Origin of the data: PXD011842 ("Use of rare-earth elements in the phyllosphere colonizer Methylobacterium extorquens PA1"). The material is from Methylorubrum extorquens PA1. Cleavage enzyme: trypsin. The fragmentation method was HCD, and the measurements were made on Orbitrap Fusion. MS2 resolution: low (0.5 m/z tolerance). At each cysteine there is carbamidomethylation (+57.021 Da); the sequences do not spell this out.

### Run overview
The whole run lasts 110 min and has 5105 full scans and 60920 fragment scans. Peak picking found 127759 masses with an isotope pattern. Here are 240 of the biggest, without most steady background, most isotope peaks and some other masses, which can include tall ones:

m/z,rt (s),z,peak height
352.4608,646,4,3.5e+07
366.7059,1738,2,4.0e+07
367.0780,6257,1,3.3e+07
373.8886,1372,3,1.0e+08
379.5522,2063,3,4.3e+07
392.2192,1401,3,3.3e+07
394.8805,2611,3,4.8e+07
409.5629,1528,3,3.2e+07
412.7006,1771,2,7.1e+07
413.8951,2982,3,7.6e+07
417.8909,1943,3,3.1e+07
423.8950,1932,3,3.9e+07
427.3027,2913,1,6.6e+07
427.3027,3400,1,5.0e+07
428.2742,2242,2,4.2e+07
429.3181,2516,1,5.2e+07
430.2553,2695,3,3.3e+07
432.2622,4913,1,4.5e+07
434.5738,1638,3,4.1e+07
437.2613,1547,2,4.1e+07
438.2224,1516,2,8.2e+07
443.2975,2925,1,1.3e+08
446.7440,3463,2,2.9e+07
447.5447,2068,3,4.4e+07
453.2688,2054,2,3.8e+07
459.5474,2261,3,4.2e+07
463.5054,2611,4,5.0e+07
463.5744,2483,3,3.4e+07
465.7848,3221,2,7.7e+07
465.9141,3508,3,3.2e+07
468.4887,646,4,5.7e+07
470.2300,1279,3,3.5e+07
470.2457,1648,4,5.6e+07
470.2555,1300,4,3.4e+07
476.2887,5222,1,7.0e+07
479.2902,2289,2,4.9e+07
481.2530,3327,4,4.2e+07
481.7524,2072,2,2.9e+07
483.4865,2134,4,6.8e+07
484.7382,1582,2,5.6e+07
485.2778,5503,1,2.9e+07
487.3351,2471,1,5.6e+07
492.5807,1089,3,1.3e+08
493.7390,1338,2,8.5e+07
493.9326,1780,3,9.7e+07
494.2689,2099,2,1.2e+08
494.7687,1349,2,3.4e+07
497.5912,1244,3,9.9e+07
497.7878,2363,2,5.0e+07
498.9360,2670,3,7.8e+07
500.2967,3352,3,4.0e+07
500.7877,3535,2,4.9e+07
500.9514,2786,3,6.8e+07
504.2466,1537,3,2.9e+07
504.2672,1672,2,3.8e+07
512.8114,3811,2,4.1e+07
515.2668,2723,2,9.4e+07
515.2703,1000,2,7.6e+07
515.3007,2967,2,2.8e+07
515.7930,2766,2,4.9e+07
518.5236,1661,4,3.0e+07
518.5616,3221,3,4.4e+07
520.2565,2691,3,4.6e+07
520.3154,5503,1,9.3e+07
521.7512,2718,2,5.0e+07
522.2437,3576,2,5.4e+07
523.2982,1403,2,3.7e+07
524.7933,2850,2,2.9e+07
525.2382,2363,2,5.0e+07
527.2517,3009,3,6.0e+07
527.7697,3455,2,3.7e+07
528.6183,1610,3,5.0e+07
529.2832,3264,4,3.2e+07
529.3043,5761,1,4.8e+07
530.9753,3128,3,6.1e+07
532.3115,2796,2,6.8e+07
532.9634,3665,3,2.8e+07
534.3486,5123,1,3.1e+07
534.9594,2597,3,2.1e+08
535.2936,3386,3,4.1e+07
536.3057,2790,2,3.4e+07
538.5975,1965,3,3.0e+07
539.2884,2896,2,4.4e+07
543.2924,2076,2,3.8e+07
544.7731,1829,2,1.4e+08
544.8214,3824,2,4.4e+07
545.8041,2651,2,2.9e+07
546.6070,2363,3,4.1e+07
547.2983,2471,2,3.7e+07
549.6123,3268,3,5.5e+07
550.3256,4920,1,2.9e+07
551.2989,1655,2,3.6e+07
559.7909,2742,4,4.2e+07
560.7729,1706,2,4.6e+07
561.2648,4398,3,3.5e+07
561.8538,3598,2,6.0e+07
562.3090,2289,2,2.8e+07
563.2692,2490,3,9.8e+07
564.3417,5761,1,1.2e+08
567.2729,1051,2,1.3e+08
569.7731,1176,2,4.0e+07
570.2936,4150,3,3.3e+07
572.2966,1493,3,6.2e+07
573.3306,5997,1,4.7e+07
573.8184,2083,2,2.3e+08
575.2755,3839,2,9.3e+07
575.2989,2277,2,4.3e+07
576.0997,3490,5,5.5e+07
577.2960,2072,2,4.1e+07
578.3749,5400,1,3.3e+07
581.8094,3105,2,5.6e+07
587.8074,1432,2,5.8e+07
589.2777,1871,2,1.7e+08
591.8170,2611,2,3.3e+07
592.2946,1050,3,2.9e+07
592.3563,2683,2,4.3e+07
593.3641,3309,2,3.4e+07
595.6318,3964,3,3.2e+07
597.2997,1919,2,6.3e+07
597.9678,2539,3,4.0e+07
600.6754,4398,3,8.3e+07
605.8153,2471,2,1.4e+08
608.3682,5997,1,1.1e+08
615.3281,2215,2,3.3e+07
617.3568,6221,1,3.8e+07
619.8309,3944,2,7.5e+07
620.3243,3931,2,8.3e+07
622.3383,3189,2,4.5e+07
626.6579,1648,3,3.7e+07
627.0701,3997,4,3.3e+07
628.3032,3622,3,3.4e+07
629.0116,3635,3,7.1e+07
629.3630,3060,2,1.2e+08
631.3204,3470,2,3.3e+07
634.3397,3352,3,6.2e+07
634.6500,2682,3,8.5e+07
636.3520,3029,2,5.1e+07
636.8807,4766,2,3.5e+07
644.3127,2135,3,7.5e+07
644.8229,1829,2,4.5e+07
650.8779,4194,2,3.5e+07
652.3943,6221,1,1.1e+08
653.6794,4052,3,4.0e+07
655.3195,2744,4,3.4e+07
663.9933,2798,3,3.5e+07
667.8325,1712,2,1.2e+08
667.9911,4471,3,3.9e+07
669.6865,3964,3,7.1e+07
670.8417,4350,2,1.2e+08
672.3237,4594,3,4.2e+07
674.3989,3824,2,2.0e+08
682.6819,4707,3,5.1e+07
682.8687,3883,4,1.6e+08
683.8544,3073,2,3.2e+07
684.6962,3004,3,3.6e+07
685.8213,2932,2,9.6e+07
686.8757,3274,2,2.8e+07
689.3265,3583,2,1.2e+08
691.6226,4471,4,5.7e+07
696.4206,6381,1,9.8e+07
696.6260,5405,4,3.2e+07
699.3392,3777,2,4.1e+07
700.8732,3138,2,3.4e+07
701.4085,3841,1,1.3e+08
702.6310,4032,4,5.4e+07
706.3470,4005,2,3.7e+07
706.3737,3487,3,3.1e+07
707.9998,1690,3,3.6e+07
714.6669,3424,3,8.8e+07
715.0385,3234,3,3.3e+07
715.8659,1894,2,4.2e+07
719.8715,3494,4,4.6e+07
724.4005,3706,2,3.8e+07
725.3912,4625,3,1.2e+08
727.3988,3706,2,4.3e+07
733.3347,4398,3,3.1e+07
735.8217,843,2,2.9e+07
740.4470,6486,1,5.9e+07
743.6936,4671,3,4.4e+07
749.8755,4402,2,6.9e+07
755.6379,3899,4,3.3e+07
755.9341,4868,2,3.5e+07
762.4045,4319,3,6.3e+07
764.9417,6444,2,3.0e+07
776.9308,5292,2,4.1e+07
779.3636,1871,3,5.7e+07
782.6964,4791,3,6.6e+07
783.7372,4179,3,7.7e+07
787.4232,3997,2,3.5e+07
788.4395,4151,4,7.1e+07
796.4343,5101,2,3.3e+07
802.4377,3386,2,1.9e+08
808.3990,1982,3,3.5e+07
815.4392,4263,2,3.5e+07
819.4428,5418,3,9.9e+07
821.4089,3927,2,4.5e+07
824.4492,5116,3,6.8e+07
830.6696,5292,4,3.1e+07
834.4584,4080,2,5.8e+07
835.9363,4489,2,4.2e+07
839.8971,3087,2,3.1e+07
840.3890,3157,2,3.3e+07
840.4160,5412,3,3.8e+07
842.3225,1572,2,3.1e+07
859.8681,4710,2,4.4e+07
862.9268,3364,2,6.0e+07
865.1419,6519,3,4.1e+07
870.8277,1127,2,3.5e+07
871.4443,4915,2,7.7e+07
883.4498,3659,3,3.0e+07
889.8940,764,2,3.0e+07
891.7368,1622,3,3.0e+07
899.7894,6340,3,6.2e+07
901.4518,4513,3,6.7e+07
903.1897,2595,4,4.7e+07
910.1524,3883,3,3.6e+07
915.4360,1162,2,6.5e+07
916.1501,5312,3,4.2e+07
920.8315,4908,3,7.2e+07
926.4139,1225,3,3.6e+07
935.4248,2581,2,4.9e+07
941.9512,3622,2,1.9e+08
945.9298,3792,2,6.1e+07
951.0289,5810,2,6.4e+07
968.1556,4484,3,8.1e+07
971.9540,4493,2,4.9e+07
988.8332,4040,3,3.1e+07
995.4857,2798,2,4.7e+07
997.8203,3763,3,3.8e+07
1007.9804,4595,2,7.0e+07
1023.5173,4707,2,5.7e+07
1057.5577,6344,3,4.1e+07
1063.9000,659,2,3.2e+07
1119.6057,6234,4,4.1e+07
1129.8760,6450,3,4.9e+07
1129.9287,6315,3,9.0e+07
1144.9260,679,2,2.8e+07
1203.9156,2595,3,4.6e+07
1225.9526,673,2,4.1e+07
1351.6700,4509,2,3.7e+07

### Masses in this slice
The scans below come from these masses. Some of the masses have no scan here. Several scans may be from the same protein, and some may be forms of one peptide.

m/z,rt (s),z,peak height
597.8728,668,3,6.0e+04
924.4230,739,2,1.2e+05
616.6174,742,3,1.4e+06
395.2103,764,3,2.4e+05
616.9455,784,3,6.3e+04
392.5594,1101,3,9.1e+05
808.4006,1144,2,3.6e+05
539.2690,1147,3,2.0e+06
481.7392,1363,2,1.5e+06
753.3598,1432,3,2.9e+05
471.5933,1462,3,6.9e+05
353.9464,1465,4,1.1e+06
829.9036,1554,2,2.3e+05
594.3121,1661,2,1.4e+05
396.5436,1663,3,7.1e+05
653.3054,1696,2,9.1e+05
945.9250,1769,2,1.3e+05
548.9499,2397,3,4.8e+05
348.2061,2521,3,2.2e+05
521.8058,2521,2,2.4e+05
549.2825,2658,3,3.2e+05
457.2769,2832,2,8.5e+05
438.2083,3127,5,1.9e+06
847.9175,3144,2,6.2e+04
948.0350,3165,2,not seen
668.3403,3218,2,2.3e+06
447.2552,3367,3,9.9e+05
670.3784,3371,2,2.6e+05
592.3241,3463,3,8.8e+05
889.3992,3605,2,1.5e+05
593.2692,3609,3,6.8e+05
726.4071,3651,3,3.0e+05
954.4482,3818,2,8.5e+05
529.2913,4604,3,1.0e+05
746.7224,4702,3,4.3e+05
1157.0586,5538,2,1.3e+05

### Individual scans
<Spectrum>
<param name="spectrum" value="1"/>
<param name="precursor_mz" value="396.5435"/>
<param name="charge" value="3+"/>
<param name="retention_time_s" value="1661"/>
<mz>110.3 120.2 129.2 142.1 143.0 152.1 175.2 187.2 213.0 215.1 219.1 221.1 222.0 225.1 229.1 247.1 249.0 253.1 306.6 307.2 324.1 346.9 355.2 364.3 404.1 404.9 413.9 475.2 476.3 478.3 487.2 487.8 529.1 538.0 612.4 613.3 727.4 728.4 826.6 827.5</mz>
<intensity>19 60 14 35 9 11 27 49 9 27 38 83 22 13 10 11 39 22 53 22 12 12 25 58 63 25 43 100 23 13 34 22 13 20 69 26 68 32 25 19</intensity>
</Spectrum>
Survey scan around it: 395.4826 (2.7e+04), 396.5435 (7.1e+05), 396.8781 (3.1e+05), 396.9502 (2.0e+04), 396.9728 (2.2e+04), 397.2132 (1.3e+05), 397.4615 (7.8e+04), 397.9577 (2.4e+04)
Assigned peaks: 175.2 y1, 404.1 y4, 475.2 y5, 612.4 y6, 306.6 y6^2, 727.4 y7, 364.3 y7^2, 826.6 y8, 413.9 y8^2, 487.2 y9^2, 538.0 y10^2, 215.1 b2, 355.2 y7-H2O^2, 478.3 y9-H2O^2, 187.2 a2, 229.1 y2-NH3 or y5-H2O^2, 110.3 immonium H, 120.2 immonium F, 476.3 y5 isotope, 613.3 y6 isotope, 728.4 y7 isotope
Candidate peptides:
1. ITFVDHAGTAR, 0.99
From: Ferredoxin (BK022_17250, A0A1S1P332, Methylorubrum extorquens)

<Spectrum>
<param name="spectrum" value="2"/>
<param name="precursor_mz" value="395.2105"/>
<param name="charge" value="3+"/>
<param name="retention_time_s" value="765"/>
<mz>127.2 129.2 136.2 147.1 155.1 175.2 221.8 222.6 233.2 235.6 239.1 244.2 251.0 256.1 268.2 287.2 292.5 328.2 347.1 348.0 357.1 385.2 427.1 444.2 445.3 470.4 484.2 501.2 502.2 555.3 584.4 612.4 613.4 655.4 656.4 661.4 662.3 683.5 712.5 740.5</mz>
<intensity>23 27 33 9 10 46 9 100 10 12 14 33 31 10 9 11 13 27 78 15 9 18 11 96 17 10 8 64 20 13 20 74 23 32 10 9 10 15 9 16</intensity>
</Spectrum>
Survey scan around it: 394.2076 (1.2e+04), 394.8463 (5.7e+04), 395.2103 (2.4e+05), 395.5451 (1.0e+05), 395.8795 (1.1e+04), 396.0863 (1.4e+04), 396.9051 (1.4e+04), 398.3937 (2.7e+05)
Assigned peaks: 175.2 y1, 347.1 y3, 444.2 y4, 222.6 y4^2, 501.2 y5, 251.0 y5^2, 256.1 b2, 385.2 b3, 612.4 b6, 683.5 b7, 740.5 b8, 427.1 y4-NH3, 484.2 y5-NH3, 239.1 b2-NH3, 555.3 b5 or y6-NH3, 445.3 y4 isotope, 502.2 y5 isotope, 613.4 b6 isotope
Candidate peptides:
1. VREIGGAGPGDR, 0.99
From: Dihydroxyacetone kinase (Glycerone kinase) (dhaK, A0A2N9AWM6, Methylorubrum extorquens)

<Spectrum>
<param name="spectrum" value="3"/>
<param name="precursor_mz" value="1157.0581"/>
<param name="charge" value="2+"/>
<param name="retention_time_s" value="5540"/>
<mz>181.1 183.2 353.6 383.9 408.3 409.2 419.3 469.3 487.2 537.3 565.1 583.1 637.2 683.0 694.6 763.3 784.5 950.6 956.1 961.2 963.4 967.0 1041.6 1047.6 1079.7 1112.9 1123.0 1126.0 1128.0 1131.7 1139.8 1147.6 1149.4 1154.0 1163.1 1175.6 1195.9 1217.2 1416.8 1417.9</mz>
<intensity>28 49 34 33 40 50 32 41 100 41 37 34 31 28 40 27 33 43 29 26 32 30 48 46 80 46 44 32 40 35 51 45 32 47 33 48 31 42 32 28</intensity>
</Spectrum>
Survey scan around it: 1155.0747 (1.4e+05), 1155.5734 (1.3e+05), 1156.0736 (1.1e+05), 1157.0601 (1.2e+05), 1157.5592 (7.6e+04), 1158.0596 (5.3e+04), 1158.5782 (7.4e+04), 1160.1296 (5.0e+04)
Assigned peaks: 487.2 y4, 763.3 y6, 1416.8 y12, 583.1 b6, 1417.9 y12 isotope
Candidate peptides:
1. EGGPIEEIAPGDVVWFEPNEK at M+1, 0.70
2. something unlisted, 0.30
From: Cupin domain-containing protein (KEC54_07765, A0AAX3WL89, Methylorubrum extorquens), if the peptide is right

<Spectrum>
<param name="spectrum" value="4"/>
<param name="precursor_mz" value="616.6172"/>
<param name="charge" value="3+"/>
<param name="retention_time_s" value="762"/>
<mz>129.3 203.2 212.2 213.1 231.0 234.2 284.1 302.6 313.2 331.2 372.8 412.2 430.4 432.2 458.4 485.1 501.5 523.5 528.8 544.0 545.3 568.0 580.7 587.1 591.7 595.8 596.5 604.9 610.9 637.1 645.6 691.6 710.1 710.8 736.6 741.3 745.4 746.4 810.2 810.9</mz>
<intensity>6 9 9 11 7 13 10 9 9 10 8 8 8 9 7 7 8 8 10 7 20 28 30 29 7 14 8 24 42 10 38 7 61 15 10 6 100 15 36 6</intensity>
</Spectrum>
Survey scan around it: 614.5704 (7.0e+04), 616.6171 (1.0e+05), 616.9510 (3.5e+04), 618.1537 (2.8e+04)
Assigned peaks: 234.2 y2, 302.6 y6^2, 432.2 y9^2, 545.3 y11^2, 580.7 y12^2, 645.6 y13^2, 710.1 y14^2, 745.4 y15^2, 810.2 y16^2, 736.6 y15-H2O^2, 212.2 b3-H2O, 412.2 b5-H2O, 741.3 b8-H2O, 331.2 a4, 610.9 precursor-H2O^3
Candidate peptides:
1. AGTEAEEAARGNSPSGESK, 0.99
From: Uncharacterized protein (KEC54_22050, A0A1P8QPY1, Methylorubrum extorquens)

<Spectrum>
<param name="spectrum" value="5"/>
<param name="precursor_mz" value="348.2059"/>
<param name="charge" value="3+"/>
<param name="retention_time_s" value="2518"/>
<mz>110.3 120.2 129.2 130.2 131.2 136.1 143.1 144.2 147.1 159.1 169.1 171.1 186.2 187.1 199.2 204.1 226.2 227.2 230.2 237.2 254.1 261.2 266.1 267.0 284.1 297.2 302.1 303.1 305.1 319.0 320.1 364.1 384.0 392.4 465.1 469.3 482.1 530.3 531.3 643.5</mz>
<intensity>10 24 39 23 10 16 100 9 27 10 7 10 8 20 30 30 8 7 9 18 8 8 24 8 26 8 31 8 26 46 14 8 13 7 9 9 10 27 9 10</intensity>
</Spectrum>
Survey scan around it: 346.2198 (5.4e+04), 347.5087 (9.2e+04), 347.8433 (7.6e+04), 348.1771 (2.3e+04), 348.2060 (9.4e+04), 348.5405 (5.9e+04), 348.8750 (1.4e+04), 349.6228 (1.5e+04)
Assigned peaks: 147.1 y1, 284.1 y2, 530.3 y4, 643.5 y5, 171.1 b2, 129.2 y1-H2O, 392.4 y7-H2O^2, 143.1 a2, 120.2 immonium F, 531.3 y4 isotope
Candidate peptides:
1. GLAGTLFVHK, 0.95
From: Dihydroxyacetone kinase (Glycerone kinase) (dhaK, A0A2N9AWM6, Methylorubrum extorquens)

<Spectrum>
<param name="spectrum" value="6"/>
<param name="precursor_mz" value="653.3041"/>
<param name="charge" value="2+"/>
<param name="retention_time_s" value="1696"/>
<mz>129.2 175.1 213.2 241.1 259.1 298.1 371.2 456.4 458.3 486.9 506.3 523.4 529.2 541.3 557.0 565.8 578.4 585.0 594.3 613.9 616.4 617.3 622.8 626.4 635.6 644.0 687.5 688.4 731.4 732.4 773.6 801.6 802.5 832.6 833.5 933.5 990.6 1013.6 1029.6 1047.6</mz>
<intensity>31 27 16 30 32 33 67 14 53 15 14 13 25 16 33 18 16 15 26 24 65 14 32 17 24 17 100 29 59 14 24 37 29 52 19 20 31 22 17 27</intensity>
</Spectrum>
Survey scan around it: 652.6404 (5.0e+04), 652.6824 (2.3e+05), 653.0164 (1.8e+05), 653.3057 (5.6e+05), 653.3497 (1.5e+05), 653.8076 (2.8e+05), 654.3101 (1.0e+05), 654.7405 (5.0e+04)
Assigned peaks: 175.1 y1, 371.2 y3, 458.3 y4, 529.2 y5, 616.4 y6, 731.4 y7, 832.6 y8, 933.5 y9, 990.6 y10, 1047.6 y11, 259.1 b3, 486.9 y10-H2O^2, 1029.6 y11-H2O, 565.8 y12-H2O^2, 594.3 y13-H2O^2, 241.1 b3-H2O, 298.1 b4-H2O, 617.3 y6 isotope, 732.4 y7 isotope, 833.5 y8 isotope
Candidate peptides:
1. [Carbamyl]-GGTGGTTDSASPVR, 0.80
2. something unlisted, 0.20
From: Uncharacterized protein (KEC54_26645, A0AAX3WEB6, Methylorubrum extorquens), if the peptide is right

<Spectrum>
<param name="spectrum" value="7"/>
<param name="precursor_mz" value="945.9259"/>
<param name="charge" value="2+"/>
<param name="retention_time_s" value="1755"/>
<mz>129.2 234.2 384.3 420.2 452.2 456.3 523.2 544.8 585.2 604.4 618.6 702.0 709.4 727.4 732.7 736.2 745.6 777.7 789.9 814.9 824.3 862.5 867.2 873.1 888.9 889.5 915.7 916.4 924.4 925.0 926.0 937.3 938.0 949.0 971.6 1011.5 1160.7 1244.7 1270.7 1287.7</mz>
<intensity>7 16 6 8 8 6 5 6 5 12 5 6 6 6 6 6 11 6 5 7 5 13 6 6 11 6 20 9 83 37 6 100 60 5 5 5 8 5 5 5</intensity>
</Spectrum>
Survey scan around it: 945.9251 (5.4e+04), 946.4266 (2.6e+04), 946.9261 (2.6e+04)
Assigned peaks: 234.2 y2, 420.2 y4, 604.4 y6, 862.5 y9, 1160.7 y12, 745.6 y15^2, 888.9 y18^2, 1287.7 b13, 129.2 y1-H2O, 384.3 b4-H2O, 1011.5 b10-H2O, 1270.7 b13-NH3, 937.3 precursor-H2O^2
Candidate peptides:
1. [Carbamyl]-AGTEAEEAARGNSPSGESK, 0.65
2. something unlisted, 0.35
From: Uncharacterized protein (KEC54_22050, A0A1P8QPY1, Methylorubrum extorquens), if the peptide is right

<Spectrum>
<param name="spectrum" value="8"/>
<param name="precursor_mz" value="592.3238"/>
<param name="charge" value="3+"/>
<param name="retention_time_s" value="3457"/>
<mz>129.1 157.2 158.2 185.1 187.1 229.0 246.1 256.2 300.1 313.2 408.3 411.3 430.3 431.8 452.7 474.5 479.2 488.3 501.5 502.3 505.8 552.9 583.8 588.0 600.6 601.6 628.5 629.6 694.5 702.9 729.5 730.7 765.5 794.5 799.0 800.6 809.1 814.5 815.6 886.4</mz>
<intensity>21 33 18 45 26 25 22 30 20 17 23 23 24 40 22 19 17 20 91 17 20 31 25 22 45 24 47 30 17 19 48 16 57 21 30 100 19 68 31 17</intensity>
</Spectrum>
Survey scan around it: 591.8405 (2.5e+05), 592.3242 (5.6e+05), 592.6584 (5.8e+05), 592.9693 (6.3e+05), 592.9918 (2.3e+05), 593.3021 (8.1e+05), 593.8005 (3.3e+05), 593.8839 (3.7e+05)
Assigned peaks: 246.1 y2, 430.3 y4, 501.5 y5, 600.6 y6, 729.5 y7, 800.6 y8, 505.8 y10^2, 408.3 b5, 479.2 b6, 694.5 b9, 431.8 b11^2, 488.3 b12^2, 157.2 y1-H2O, 765.5 b10 or b18^2, 502.3 y5 isotope
Candidate peptides:
1. AAGHAAASGAPLAEVAALAR, 0.99
From: Dihydroxyacetone kinase (Glycerone kinase) (dhaK, A0A2N9AWM6, Methylorubrum extorquens)

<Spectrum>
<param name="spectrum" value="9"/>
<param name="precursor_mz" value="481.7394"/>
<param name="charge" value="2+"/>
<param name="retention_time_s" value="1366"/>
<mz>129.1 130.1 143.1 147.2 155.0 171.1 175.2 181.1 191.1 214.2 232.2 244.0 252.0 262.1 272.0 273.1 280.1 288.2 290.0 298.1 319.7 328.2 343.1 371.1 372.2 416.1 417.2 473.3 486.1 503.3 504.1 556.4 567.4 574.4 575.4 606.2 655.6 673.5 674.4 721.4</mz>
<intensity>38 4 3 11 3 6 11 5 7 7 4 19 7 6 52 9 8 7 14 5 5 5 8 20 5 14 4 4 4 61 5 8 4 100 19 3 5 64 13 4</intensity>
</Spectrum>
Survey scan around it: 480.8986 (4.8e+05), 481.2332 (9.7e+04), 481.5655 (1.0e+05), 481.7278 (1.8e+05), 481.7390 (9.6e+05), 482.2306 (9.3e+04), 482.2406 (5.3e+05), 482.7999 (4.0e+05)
Assigned peaks: 175.2 y1, 288.2 y2, 416.1 y3, 503.3 y4, 574.4 y5, 673.5 y6, 290.0 b2, 556.4 y5-H2O, 272.0 b2-H2O, 371.1 b3-H2O, 262.1 a2, 372.2 b3-H2O isotope, 504.1 y4 isotope, 575.4 y5 isotope, 674.4 y6 isotope
Candidate peptides:
1. ECVASQLR, 0.99
From: Uncharacterized protein (BK022_07780, A0A1S1P7S9, Methylorubrum extorquens)

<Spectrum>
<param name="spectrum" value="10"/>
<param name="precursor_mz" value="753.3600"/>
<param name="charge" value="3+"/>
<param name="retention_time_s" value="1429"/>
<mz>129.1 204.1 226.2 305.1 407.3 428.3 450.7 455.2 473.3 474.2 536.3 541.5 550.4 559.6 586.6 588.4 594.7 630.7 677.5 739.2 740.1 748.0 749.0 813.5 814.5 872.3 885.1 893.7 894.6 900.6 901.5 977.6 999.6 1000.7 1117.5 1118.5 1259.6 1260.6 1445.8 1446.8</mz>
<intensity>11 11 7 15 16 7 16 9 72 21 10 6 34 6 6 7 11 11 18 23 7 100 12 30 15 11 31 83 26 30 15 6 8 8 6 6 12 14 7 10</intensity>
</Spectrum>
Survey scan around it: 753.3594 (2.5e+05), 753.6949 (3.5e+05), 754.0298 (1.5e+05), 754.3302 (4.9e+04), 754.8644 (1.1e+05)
Assigned peaks: no assignments
Candidate peptides: no reliable match

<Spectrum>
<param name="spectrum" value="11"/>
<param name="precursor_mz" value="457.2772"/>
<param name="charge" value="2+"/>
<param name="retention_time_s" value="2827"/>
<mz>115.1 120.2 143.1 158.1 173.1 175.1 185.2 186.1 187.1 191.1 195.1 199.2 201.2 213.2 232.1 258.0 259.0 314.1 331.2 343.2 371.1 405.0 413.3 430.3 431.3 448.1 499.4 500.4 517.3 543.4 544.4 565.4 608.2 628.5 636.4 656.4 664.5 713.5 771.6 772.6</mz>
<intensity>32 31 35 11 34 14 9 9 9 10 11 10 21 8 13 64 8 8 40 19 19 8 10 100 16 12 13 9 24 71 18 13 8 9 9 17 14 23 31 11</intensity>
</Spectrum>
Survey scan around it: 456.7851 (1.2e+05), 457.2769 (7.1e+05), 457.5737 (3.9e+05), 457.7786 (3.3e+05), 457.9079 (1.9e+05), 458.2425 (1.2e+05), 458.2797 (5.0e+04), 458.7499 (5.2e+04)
Assigned peaks: 175.1 y1, 232.1 y2, 331.2 y3, 430.3 y4, 543.4 y5, 656.4 y6, 771.6 y7, 143.1 b2, 258.0 b3, 371.1 b4, 158.1 y1-NH3, 314.1 y3-NH3, 565.4 b6-H2O, 115.1 a2, 448.1 precursor-H2O^2, 431.3 y4 isotope, 544.4 y5 isotope, 772.6 y7 isotope
Candidate peptides:
1. AADLLVVGR, 0.99
From: UspA domain protein (Mchl_1555, B7KSR8, Methylorubrum extorquens)

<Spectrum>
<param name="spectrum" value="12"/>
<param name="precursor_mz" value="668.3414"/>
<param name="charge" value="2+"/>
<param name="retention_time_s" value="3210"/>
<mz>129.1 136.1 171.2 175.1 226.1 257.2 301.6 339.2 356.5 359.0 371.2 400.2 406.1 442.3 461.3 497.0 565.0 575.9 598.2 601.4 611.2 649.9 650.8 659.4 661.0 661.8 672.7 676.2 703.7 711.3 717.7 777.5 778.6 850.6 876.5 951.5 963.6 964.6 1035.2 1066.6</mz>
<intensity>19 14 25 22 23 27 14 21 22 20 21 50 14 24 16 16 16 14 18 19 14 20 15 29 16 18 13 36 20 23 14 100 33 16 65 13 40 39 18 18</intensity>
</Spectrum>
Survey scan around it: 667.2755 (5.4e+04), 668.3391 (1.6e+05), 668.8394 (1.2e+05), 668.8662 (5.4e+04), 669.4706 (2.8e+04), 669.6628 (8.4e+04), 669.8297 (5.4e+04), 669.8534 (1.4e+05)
Assigned peaks: 175.1 y1, 400.2 y4, 676.2 y6, 777.5 y7, 876.5 y8, 963.6 y9, 171.2 b2, 442.3 b5-H2O, 778.6 y7 isotope
Candidate peptides:
1. VAMASVTFEPGAR, 0.99
From: Cupin domain-containing protein (KEC54_07765, A0AAX3WL89, Methylorubrum extorquens)

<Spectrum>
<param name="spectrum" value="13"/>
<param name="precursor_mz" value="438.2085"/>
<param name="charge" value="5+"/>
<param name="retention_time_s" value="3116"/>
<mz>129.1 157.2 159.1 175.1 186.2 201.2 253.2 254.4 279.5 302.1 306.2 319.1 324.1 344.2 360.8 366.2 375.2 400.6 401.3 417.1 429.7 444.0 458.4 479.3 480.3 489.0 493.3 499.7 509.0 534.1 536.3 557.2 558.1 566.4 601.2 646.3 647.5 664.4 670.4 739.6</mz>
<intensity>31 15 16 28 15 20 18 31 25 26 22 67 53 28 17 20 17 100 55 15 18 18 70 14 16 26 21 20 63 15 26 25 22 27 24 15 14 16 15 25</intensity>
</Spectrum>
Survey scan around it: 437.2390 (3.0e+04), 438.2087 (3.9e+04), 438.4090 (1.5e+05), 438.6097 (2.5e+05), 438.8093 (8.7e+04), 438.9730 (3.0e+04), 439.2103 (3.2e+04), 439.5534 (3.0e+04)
Assigned peaks: no assignments
Candidate peptides: unknown

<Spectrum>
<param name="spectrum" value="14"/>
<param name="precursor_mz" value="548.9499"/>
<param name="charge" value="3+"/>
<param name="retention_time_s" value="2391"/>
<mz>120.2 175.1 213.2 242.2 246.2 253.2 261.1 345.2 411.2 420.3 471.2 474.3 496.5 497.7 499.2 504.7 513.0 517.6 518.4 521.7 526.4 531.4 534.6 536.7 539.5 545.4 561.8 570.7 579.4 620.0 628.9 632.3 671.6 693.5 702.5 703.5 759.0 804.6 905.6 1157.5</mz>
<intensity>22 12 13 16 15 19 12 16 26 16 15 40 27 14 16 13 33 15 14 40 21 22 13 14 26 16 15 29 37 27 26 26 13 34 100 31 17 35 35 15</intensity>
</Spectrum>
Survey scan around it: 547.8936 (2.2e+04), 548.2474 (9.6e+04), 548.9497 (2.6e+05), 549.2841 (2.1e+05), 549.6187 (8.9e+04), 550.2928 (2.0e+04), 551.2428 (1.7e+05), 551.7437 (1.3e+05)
Assigned peaks: 175.1 y1, 246.2 y2, 345.2 y3, 474.3 y4, 545.4 y5, 632.3 y6, 703.5 y7, 804.6 y8, 905.6 y9, 521.7 y10^2, 1157.5 y11, 579.4 y11^2, 628.9 y12^2, 702.5 y13^2, 759.0 y14^2, 242.2 b3, 513.0 y10-H2O^2, 620.0 y12-H2O^2, 693.5 y13-H2O^2, 120.2 immonium F
Candidate peptides:
1. GAIFVDHTTASAEVAR, 0.99
From: Putative 2-hydroxy-3-oxopropionate reductase (TK0001_3150, A0A2N9AR35, Methylorubrum extorquens)

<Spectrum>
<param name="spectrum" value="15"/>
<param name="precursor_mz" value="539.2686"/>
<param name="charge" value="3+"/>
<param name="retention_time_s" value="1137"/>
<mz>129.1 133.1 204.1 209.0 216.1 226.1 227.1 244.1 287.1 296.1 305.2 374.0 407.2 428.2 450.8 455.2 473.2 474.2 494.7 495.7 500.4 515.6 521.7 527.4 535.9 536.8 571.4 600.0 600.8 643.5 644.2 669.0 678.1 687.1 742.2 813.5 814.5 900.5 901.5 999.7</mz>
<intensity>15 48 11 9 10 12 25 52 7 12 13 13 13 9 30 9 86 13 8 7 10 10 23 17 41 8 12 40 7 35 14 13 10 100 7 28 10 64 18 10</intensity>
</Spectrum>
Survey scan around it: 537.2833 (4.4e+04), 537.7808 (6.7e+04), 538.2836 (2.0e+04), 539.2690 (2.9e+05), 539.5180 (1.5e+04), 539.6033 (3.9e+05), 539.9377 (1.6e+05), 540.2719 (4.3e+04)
Assigned peaks: 204.1 y2, 305.2 y3, 473.2 y5, 813.5 y8, 407.2 y8^2, 900.5 y9, 999.7 y10, 500.4 y10^2, 535.9 y11^2, 571.4 y12^2, 600.0 y13^2, 643.5 y14^2, 687.1 y15^2, 244.1 b2, 129.1 y1-H2O, 287.1 y3-H2O, 455.2 y5-H2O, 678.1 y15-H2O^2, 226.1 b2-H2O, 227.1 b2-NH3, 216.1 a2, 450.8 y9^2 or b10^2, 474.2 y5 isotope, 814.5 y8 isotope, 901.5 y9 isotope
Candidate peptides:
1. DQSSGAAVSPKDPATGK, 0.99
From: Uncharacterized protein (KEC54_22050, A0A1P8QPY1, Methylorubrum extorquens)

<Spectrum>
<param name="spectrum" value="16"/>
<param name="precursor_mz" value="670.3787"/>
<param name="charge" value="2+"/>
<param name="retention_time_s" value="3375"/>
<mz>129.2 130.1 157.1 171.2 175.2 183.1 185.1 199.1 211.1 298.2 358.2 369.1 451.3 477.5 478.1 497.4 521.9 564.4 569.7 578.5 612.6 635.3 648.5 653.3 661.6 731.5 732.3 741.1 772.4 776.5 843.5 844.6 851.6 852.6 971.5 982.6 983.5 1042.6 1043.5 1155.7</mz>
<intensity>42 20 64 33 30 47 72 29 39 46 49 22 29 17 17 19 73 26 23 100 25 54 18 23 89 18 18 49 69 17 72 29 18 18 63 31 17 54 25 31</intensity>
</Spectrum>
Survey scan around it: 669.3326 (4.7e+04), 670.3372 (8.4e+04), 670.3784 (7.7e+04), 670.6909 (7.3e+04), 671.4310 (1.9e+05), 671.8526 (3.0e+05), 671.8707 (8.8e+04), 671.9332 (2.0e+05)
Assigned peaks: 175.2 y1, 451.3 y3, 564.4 y4, 635.3 y5, 772.4 y6, 843.5 y7, 971.5 y8, 1042.6 y9, 521.9 y9^2, 1155.7 y10, 578.5 y10^2, 185.1 b2, 298.2 b3, 497.4 b5, 776.5 b8, 477.5 y8-H2O^2, 157.1 a2 or y1-H2O, 661.6 precursor-H2O^2, 844.6 y7 isotope, 1043.5 y9 isotope
Candidate peptides:
1. ALLAQAHALFER, 0.99
From: UspA domain protein (Mchl_1555, B7KSR8, Methylorubrum extorquens)

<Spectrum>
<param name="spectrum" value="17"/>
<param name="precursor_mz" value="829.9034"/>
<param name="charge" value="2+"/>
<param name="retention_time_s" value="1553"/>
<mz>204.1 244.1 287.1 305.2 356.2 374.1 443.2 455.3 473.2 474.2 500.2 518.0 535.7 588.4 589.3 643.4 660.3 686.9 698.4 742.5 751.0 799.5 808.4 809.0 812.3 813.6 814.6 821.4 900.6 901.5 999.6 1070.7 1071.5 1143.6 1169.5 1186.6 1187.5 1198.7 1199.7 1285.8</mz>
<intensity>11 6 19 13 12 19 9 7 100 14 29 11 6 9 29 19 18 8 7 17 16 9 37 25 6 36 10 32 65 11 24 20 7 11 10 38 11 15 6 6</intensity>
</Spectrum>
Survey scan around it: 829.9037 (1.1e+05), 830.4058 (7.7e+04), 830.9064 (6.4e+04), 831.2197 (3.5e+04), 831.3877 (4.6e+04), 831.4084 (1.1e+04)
Compared with scan 15, this peptide measures about 43.01 Da heavier. The peaks in common include scan 15's y2, y3, y5, y8, y9, y10, y11^2 and y15^2. Moved by the same mass: scan 15's b2 to 287.1.
Assigned peaks: 204.1 y2, 305.2 y3, 473.2 y5, 588.4 y6, 813.6 y8, 900.6 y9, 999.6 y10, 1070.7 y11, 535.7 y11^2, 1198.7 y13, 1285.8 y14, 686.9 y15^2, 751.0 y16^2, 287.1 b2, 374.1 b3, 589.3 b6, 660.3 b7, 1071.5 b11, 1186.6 b12, 455.3 y5-H2O, 698.4 y7-H2O, 356.2 b3-H2O, 443.2 b4-H2O, 500.2 b5-H2O, 1169.5 b12-NH3, 643.4 y14^2 or b7-NH3, 474.2 y5 isotope, 814.6 y8 isotope, 901.5 y9 isotope, 1187.5 b12 isotope, 1199.7 y13 isotope
Candidate peptides:
1. [Carbamyl]-DQSSGAAVSPKDPATGK, 0.85
2. something unlisted, 0.15
From: Uncharacterized protein (KEC54_22050, A0A1P8QPY1, Methylorubrum extorquens)

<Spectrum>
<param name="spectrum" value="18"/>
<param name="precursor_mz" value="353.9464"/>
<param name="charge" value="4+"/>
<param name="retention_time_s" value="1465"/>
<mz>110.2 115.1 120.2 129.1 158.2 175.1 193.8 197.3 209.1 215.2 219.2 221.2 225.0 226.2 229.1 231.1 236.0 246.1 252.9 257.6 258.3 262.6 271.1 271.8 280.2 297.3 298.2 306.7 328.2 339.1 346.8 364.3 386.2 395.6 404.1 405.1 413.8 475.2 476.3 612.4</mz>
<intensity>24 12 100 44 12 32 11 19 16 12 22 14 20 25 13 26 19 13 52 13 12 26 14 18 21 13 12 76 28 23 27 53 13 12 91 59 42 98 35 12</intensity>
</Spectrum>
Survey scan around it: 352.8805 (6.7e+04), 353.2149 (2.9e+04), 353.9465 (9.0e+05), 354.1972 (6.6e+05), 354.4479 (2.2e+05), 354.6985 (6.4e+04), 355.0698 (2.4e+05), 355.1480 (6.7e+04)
Against scan 1, this peptide measures about 225.15 Da heavier. Shared peaks include scan 1's y1, y4, y5, y6, y6^2, y7^2 and y8^2.
Assigned peaks: 175.1 y1, 246.1 y2, 404.1 y4, 475.2 y5, 612.4 y6, 306.7 y6^2, 364.3 y7^2, 413.8 y8^2, 226.2 b2, 339.1 b3, 229.1 y2-NH3, 386.2 y4-H2O, 209.1 b2-NH3, 110.2 immonium H, 120.2 immonium F, 476.3 y5 isotope
Candidate peptides:
1. PKITFVDHAGTAR, 0.99
From: Ferredoxin (BK022_17250, A0A1S1P332, Methylorubrum extorquens)

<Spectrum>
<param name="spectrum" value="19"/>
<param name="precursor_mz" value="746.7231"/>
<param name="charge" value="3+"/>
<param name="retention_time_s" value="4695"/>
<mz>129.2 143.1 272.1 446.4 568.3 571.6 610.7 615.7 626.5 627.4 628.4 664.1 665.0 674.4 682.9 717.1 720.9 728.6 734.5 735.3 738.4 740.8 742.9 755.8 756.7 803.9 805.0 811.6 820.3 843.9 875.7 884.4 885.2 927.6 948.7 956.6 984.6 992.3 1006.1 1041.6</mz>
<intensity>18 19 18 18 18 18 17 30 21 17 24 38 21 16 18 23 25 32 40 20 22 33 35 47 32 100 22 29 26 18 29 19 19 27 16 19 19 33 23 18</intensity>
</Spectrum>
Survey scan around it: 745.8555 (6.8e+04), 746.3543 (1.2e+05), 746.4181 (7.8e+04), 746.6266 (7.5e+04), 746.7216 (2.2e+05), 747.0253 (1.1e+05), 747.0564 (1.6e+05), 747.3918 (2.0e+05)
Assigned peaks: 272.1 y2, 626.5 y6, 628.4 y11^2, 664.1 y12^2, 820.3 y15^2, 884.4 y16^2, 948.7 y17^2, 992.3 y18^2, 143.1 b2, 728.6 b7, 927.6 b18^2, 755.8 y7 or y14^2, 740.8 precursor-H2O^3
Candidate peptides:
1. AALSEQQAIADTFHEAGLIPR, 0.99
From: Putative aliphatic sulfonates-binding protein (KEC54_18405, A0AAX3WB64, Methylorubrum extorquens)

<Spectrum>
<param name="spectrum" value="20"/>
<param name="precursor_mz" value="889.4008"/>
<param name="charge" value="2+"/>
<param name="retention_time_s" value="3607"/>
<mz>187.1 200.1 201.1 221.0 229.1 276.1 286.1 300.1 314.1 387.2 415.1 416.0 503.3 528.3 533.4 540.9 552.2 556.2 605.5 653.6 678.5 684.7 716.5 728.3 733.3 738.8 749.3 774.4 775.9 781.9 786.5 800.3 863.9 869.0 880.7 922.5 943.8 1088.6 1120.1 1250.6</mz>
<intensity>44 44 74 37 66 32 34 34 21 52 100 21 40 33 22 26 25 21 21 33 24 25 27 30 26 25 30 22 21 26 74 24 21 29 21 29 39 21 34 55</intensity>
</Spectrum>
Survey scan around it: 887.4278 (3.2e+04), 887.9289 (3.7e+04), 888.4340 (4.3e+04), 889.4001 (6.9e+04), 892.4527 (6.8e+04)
Assigned peaks: 276.1 y2, 552.2 y4, 786.5 y6, 1250.6 y10, 229.1 b2, 286.1 b3, 415.1 b4, 528.3 b5, 201.1 a2, 387.2 a4 or y3-H2O, 880.7 precursor-H2O^2, 416.0 b4 isotope
Candidate peptides:
1. DIGEIYDADPHFEEK, 0.99
From: UspA domain protein (Mchl_1555, B7KSR8, Methylorubrum extorquens)

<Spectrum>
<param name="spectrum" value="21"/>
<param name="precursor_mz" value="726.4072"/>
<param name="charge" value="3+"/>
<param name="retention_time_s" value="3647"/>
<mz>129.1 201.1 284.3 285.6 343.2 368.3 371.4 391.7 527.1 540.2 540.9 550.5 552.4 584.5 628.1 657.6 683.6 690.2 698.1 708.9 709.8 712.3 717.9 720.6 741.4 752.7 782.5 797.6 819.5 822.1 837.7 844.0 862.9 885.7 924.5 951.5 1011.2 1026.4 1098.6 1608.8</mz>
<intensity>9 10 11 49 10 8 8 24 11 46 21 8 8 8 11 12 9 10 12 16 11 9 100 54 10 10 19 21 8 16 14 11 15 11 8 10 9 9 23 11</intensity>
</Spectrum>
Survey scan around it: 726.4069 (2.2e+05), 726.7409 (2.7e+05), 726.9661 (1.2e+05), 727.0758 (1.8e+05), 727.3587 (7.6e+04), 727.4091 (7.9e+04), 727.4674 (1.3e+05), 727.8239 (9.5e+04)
Assigned peaks: 285.6 y5^2, 343.2 y6^2, 782.5 y7, 391.7 y7^2, 540.2 y10^2, 1011.2 y19^2, 797.6 b7, 1098.6 b10, 552.4 y5-H2O, 837.7 y16-H2O^2, 368.3 b3-NH3, 720.6 precursor-H2O^3
Candidate peptides:
1. RVETVLVADDIALPDAARPR, 0.90
From: Dihydroxyacetone kinase (Glycerone kinase) (dhaK, A0A2N9AWM6, Methylorubrum extorquens)

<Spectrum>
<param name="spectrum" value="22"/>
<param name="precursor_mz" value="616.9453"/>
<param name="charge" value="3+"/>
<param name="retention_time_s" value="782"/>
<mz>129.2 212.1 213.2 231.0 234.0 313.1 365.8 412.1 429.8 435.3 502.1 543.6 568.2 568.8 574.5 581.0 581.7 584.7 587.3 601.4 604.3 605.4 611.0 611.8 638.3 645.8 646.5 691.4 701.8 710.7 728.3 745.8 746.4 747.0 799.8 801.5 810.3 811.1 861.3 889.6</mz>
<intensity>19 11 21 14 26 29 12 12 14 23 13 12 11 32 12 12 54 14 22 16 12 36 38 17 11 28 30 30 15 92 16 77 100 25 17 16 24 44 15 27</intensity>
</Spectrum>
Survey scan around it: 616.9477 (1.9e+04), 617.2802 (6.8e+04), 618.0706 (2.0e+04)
Against scan 4, the neutral mass is about 0.98 Da heavier. The peaks in common include that scan's y2, y13^2 and y15^2.
Assigned peaks: 234.0 y2, 604.3 y6, 691.4 y7, 581.7 y12^2, 645.8 y13^2, 710.7 y14^2, 745.8 y15^2, 861.3 y17^2, 574.5 y17^3, 889.6 y18^2, 129.2 b2, 611.0 precursor-H2O^3
Candidate peptides:
1. AGTEAEEAARGN[Deamidated]SPSGESK, 0.85
2. something unlisted, 0.15
From: Uncharacterized protein (KEC54_22050, A0A1P8QPY1, Methylorubrum extorquens)

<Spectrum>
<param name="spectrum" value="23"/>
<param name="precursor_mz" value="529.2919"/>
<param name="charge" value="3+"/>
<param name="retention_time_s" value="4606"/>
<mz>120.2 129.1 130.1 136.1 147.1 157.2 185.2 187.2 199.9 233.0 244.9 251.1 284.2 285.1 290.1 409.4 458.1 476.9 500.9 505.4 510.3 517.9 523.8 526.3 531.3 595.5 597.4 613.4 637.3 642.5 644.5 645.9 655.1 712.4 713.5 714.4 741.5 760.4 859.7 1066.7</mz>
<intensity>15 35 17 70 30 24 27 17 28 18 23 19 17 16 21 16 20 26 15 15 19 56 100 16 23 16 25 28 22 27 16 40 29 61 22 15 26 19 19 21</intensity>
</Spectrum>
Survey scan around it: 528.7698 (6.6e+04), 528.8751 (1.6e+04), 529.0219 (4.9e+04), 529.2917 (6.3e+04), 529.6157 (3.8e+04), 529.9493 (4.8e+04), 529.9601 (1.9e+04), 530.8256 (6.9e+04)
Assigned peaks: 147.1 y1, 284.2 y2, 526.3 y4, 613.4 y5, 712.4 y6, 859.7 y7, 637.3 y11^2, 129.1 b2, 120.2 immonium F, 713.5 y6 isotope
Candidate peptides:
1. AGALSDVLFVSLEHK, 0.99
From: Bestrophin family protein (KEC54_01750, A0AAX3WIB4, Methylorubrum extorquens)

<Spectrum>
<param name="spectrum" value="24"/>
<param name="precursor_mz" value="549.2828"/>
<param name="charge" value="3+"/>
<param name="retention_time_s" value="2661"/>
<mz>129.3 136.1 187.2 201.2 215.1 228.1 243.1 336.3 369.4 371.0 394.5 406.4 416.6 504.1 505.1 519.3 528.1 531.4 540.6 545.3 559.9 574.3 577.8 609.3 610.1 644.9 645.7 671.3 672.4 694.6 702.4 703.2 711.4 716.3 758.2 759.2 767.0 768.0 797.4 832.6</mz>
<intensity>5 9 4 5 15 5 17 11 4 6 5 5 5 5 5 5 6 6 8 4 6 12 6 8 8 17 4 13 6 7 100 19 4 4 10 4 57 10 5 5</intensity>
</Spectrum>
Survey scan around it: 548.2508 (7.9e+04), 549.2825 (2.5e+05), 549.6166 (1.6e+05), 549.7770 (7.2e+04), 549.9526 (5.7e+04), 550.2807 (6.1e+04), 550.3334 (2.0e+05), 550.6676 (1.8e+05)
Assigned peaks: 574.3 y5, 559.9 y9^2, 609.3 y10^2, 644.9 y11^2, 702.4 y12^2, 767.0 y13^2, 243.1 b2, 215.1 a2 or b4^2
Candidate peptides:
1. IEDAVRECVASQLR, 0.99
From: Uncharacterized protein (BK022_07780, A0A1S1P7S9, Methylorubrum extorquens)

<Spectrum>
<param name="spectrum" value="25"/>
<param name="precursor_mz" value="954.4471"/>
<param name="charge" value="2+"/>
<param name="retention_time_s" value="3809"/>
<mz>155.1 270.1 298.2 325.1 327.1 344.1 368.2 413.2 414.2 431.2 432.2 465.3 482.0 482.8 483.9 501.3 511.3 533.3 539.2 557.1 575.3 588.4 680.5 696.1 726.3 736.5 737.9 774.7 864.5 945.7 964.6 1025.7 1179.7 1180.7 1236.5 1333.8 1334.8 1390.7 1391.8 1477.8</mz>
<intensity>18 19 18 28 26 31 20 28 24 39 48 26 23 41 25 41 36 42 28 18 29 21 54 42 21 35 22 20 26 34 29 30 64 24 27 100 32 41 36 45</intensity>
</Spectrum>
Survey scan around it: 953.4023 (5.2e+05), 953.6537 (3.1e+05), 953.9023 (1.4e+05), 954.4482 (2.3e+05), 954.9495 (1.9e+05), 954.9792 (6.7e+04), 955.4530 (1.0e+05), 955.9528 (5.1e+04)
Assigned peaks: 432.2 y4, 533.3 y5, 680.5 y6, 1179.7 y10, 1236.5 y11, 1333.8 y12, 1390.7 y13, 696.1 y13^2, 1477.8 y14, 431.2 b5, 575.3 b7, 413.2 b5-H2O, 501.3 b6-NH3, 557.1 b7-H2O, 945.7 precursor-H2O^2, 1180.7 y10 isotope, 1334.8 y12 isotope, 1391.8 y13 isotope
Candidate peptides:
1. SGSQASGPGPSEWFTGTVR, 0.99
From: Cupin domain-containing protein (KEC54_07765, A0AAX3WL89, Methylorubrum extorquens)

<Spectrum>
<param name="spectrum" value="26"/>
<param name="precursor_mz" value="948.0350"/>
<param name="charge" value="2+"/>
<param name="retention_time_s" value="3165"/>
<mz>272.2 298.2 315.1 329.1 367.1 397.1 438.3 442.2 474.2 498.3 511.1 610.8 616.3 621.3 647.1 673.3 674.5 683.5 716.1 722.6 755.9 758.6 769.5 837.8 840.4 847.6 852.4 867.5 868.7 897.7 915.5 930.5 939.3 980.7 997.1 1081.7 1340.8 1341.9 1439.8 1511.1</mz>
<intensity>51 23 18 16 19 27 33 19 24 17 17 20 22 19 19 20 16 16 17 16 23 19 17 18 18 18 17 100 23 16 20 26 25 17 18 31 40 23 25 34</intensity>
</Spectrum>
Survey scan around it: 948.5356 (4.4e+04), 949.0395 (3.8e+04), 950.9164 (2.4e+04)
Assigned peaks: 498.3 y4, 867.5 y8, 980.7 y9, 1081.7 y10, 1340.8 y13, 1439.8 y14, 1511.1 y15, 755.9 y15^2, 915.5 b10, 438.3 b5-H2O, 272.2 y2 or b3, 897.7 y18^2 or b10-H2O, 939.3 precursor-H2O^2, 868.7 y8 isotope, 1341.9 y13 isotope
Candidate peptides:
1. TLGIAVSTATIPGSKPEPR, 0.99
From: Dihydroxyacetone kinase (Glycerone kinase) (dhaK, A0A2N9AWM6, Methylorubrum extorquens)

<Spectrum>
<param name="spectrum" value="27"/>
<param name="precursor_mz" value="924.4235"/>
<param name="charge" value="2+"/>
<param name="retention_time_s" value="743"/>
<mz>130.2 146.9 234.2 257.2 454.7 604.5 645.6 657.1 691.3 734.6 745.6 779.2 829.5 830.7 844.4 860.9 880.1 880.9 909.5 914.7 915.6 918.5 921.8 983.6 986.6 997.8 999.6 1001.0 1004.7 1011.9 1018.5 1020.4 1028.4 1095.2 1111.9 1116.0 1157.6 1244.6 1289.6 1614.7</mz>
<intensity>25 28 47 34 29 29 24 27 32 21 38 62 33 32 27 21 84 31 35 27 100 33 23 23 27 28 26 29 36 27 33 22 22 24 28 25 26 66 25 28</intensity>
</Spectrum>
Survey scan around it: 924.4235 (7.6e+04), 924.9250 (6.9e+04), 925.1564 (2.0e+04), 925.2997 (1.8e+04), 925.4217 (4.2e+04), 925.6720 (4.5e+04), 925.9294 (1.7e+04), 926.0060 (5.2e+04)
Same neutral mass as scan 4, in a different charge state and at about the same time. Recurring here: that scan's y2, y13^2 and y15^2.
Assigned peaks: 146.9 y1, 234.2 y2, 604.5 y6, 691.3 y7, 1018.5 y10, 1289.6 y13, 645.6 y13^2, 745.6 y15^2, 986.6 b10, 1157.6 b12, 1244.6 b13, 1614.7 b17, 130.2 y1-NH3, 844.4 y9-H2O, 880.1 y18-H2O^2, 915.6 precursor-H2O^2
Candidate peptides:
1. AGTEAEEAARGNSPSGESK, 0.90
From: Uncharacterized protein (KEC54_22050, A0A1P8QPY1, Methylorubrum extorquens)

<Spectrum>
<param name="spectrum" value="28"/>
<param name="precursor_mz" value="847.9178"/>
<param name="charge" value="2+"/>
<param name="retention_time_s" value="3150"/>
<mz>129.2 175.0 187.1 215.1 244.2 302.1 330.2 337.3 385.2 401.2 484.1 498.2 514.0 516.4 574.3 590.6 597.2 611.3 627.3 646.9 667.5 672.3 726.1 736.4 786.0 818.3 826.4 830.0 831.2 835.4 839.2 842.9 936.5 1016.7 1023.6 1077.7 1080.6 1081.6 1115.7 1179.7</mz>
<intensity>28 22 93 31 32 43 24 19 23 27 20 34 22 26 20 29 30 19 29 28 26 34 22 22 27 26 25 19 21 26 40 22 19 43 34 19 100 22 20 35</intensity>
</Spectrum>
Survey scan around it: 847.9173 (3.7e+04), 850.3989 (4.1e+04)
Assigned peaks: 175.0 y1, 736.4 y6, 835.4 y7, 936.5 y8, 1023.6 y9, 1080.6 y10, 1179.7 y11, 590.6 y11^2, 215.1 b2, 330.2 b3, 516.4 b5, 672.3 b7, 498.2 b5-H2O, 187.1 a2, 302.1 a3, 839.2 precursor-H2O^2, 1081.6 y10 isotope
Candidate peptides:
1. TIDGEVGSTVM[Oxidation]ETAIR, 0.99
From: Ferredoxin (BK022_17250, A0A1S1P332, Methylorubrum extorquens)

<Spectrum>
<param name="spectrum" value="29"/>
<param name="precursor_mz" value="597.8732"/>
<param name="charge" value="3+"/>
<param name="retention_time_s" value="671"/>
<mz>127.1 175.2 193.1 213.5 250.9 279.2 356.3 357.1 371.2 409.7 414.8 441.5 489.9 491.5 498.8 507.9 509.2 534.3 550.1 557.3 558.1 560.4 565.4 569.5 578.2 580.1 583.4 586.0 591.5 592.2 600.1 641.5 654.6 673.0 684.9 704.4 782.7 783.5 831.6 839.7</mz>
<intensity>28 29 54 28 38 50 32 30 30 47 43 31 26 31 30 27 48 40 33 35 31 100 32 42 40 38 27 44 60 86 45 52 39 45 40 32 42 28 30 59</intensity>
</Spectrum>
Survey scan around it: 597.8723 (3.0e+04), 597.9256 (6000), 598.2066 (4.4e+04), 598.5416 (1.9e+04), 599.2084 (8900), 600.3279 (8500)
Assigned peaks: no assignments
Candidate peptides: none found

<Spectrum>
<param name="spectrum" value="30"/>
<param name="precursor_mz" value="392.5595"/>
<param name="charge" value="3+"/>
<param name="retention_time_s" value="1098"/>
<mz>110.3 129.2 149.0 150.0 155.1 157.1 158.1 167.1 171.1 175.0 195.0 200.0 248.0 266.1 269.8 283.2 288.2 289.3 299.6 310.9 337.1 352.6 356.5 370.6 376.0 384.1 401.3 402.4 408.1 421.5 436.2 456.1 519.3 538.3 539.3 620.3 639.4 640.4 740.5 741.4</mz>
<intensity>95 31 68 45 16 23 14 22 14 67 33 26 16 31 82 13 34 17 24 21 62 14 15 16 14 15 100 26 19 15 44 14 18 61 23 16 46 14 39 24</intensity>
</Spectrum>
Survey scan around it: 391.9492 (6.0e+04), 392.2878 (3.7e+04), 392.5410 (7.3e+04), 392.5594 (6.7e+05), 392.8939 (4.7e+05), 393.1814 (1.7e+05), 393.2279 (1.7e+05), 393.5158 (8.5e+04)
Assigned peaks: 175.0 y1, 288.2 y2, 401.3 y3, 538.3 y4, 639.4 y5, 740.5 y6, 370.6 y6^2, 456.1 y8^2, 195.0 b2, 266.1 b3, 337.1 b4, 436.2 b5, 157.1 y1-H2O, 620.3 b7-H2O, 310.9 b7-H2O^2, 167.1 a2, 402.4 y3 isotope, 539.3 y4 isotope, 640.4 y5 isotope, 741.4 y6 isotope
Candidate peptides:
1. HGAAVTTHLLR, 0.99
From: UspA domain protein (Mchl_1555, B7KSR8, Methylorubrum extorquens)

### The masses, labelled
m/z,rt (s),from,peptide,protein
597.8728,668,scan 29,unknown,-
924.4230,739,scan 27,AGTEAEEAARGNSPSGESK,Uncharacterized protein (A0A1P8QPY1)
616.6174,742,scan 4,AGTEAEEAARGNSPSGESK,Uncharacterized protein (A0A1P8QPY1)
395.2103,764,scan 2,VREIGGAGPGDR,dhaK
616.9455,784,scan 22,AGTEAEEAARGN[Deamidated]SPSGESK,Uncharacterized protein (A0A1P8QPY1)
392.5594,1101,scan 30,HGAAVTTHLLR,UspA domain protein (B7KSR8)
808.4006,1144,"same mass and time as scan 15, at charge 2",DQSSGAAVSPKDPATGK,Uncharacterized protein (A0A1P8QPY1)
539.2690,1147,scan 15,DQSSGAAVSPKDPATGK,Uncharacterized protein (A0A1P8QPY1)
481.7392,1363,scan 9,ECVASQLR,Uncharacterized protein (A0A1S1P7S9)
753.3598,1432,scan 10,unknown,-
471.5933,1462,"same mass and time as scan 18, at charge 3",PKITFVDHAGTAR,Ferredoxin (A0A1S1P332)
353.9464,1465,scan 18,PKITFVDHAGTAR,Ferredoxin (A0A1S1P332)
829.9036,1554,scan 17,[Carbamyl]-DQSSGAAVSPKDPATGK,Uncharacterized protein (A0A1P8QPY1)
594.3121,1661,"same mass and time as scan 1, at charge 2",ITFVDHAGTAR,Ferredoxin (A0A1S1P332)
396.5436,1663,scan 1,ITFVDHAGTAR,Ferredoxin (A0A1S1P332)
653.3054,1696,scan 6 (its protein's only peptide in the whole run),[Carbamyl]-GGTGGTTDSASPVR (uncertain),"Uncharacterized protein (A0AAX3WEB6), if the peptide is right (rests on one peptide)"
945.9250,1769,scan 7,[Carbamyl]-AGTEAEEAARGNSPSGESK (uncertain),"Uncharacterized protein (A0A1P8QPY1), if the peptide is right"
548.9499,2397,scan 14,GAIFVDHTTASAEVAR,Putative 2-hydroxy-3-oxopropionate reductase (A0A2N9AR35)
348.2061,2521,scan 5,GLAGTLFVHK,dhaK
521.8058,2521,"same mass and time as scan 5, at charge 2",GLAGTLFVHK,dhaK
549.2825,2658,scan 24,IEDAVRECVASQLR,Uncharacterized protein (A0A1S1P7S9)
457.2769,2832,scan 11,AADLLVVGR,UspA domain protein (B7KSR8)
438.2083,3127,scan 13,unknown,-
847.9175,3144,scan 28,TIDGEVGSTVM[Oxidation]ETAIR,Ferredoxin (A0A1S1P332)
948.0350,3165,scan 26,TLGIAVSTATIPGSKPEPR,dhaK
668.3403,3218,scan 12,VAMASVTFEPGAR,Cupin domain-containing protein (A0AAX3WL89)
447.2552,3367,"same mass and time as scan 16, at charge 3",ALLAQAHALFER,UspA domain protein (B7KSR8)
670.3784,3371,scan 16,ALLAQAHALFER,UspA domain protein (B7KSR8)
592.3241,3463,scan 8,AAGHAAASGAPLAEVAALAR,dhaK
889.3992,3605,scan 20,DIGEIYDADPHFEEK,UspA domain protein (B7KSR8)
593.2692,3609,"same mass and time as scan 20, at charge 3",DIGEIYDADPHFEEK,UspA domain protein (B7KSR8)
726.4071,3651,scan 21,RVETVLVADDIALPDAARPR,dhaK
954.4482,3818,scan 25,SGSQASGPGPSEWFTGTVR,Cupin domain-containing protein (A0AAX3WL89)
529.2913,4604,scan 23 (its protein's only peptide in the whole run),AGALSDVLFVSLEHK,Bestrophin family protein (A0AAX3WIB4) (rests on one peptide)
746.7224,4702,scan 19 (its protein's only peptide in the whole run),AALSEQQAIADTFHEAGLIPR,Putative aliphatic sulfonates-binding protein (A0AAX3WB64) (rests on one peptide)
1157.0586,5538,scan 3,EGGPIEEIAPGDVVWFEPNEK at M+1 (uncertain),"Cupin domain-containing protein (A0AAX3WL89), if the peptide is right"

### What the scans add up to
- Scans 1, 18 and 28: 3 peptides of Ferredoxin (BK022_17250, A0A1S1P332, Methylorubrum extorquens). These scans cover residues 2-30 of its 106 residues.
- Scans 2, 5, 8, 21 and 26: 5 peptides of Dihydroxyacetone kinase (Glycerone kinase) (dhaK, A0A2N9AWM6, Methylorubrum extorquens). These scans cover residues 129-178, 186-204 and 460-471 of its 545 residues.
- Scans 4, 15, 17, 22 and 27: 2 peptides of Uncharacterized protein (KEC54_22050, A0A1P8QPY1, Methylorubrum extorquens). These scans cover residues 7-23 and 34-52 of its 61 residues. Scan 7 may belong here too.
- Scans 9 and 24: 2 peptides of Uncharacterized protein (BK022_07780, A0A1S1P7S9, Methylorubrum extorquens). These scans cover residues 79-92 of its 101 residues.
- Scans 11, 16, 20 and 30: 4 peptides of UspA domain protein (Mchl_1555, B7KSR8, Methylorubrum extorquens). These scans cover residues 50-64, 67-78, 105-113 and 205-215 of its 270 residues.
- Scans 12 and 25: 2 peptides of Cupin domain-containing protein (KEC54_07765, A0AAX3WL89, Methylorubrum extorquens). These scans cover residues 6-24 and 37-49 of its 132 residues. Scan 3 may belong here too.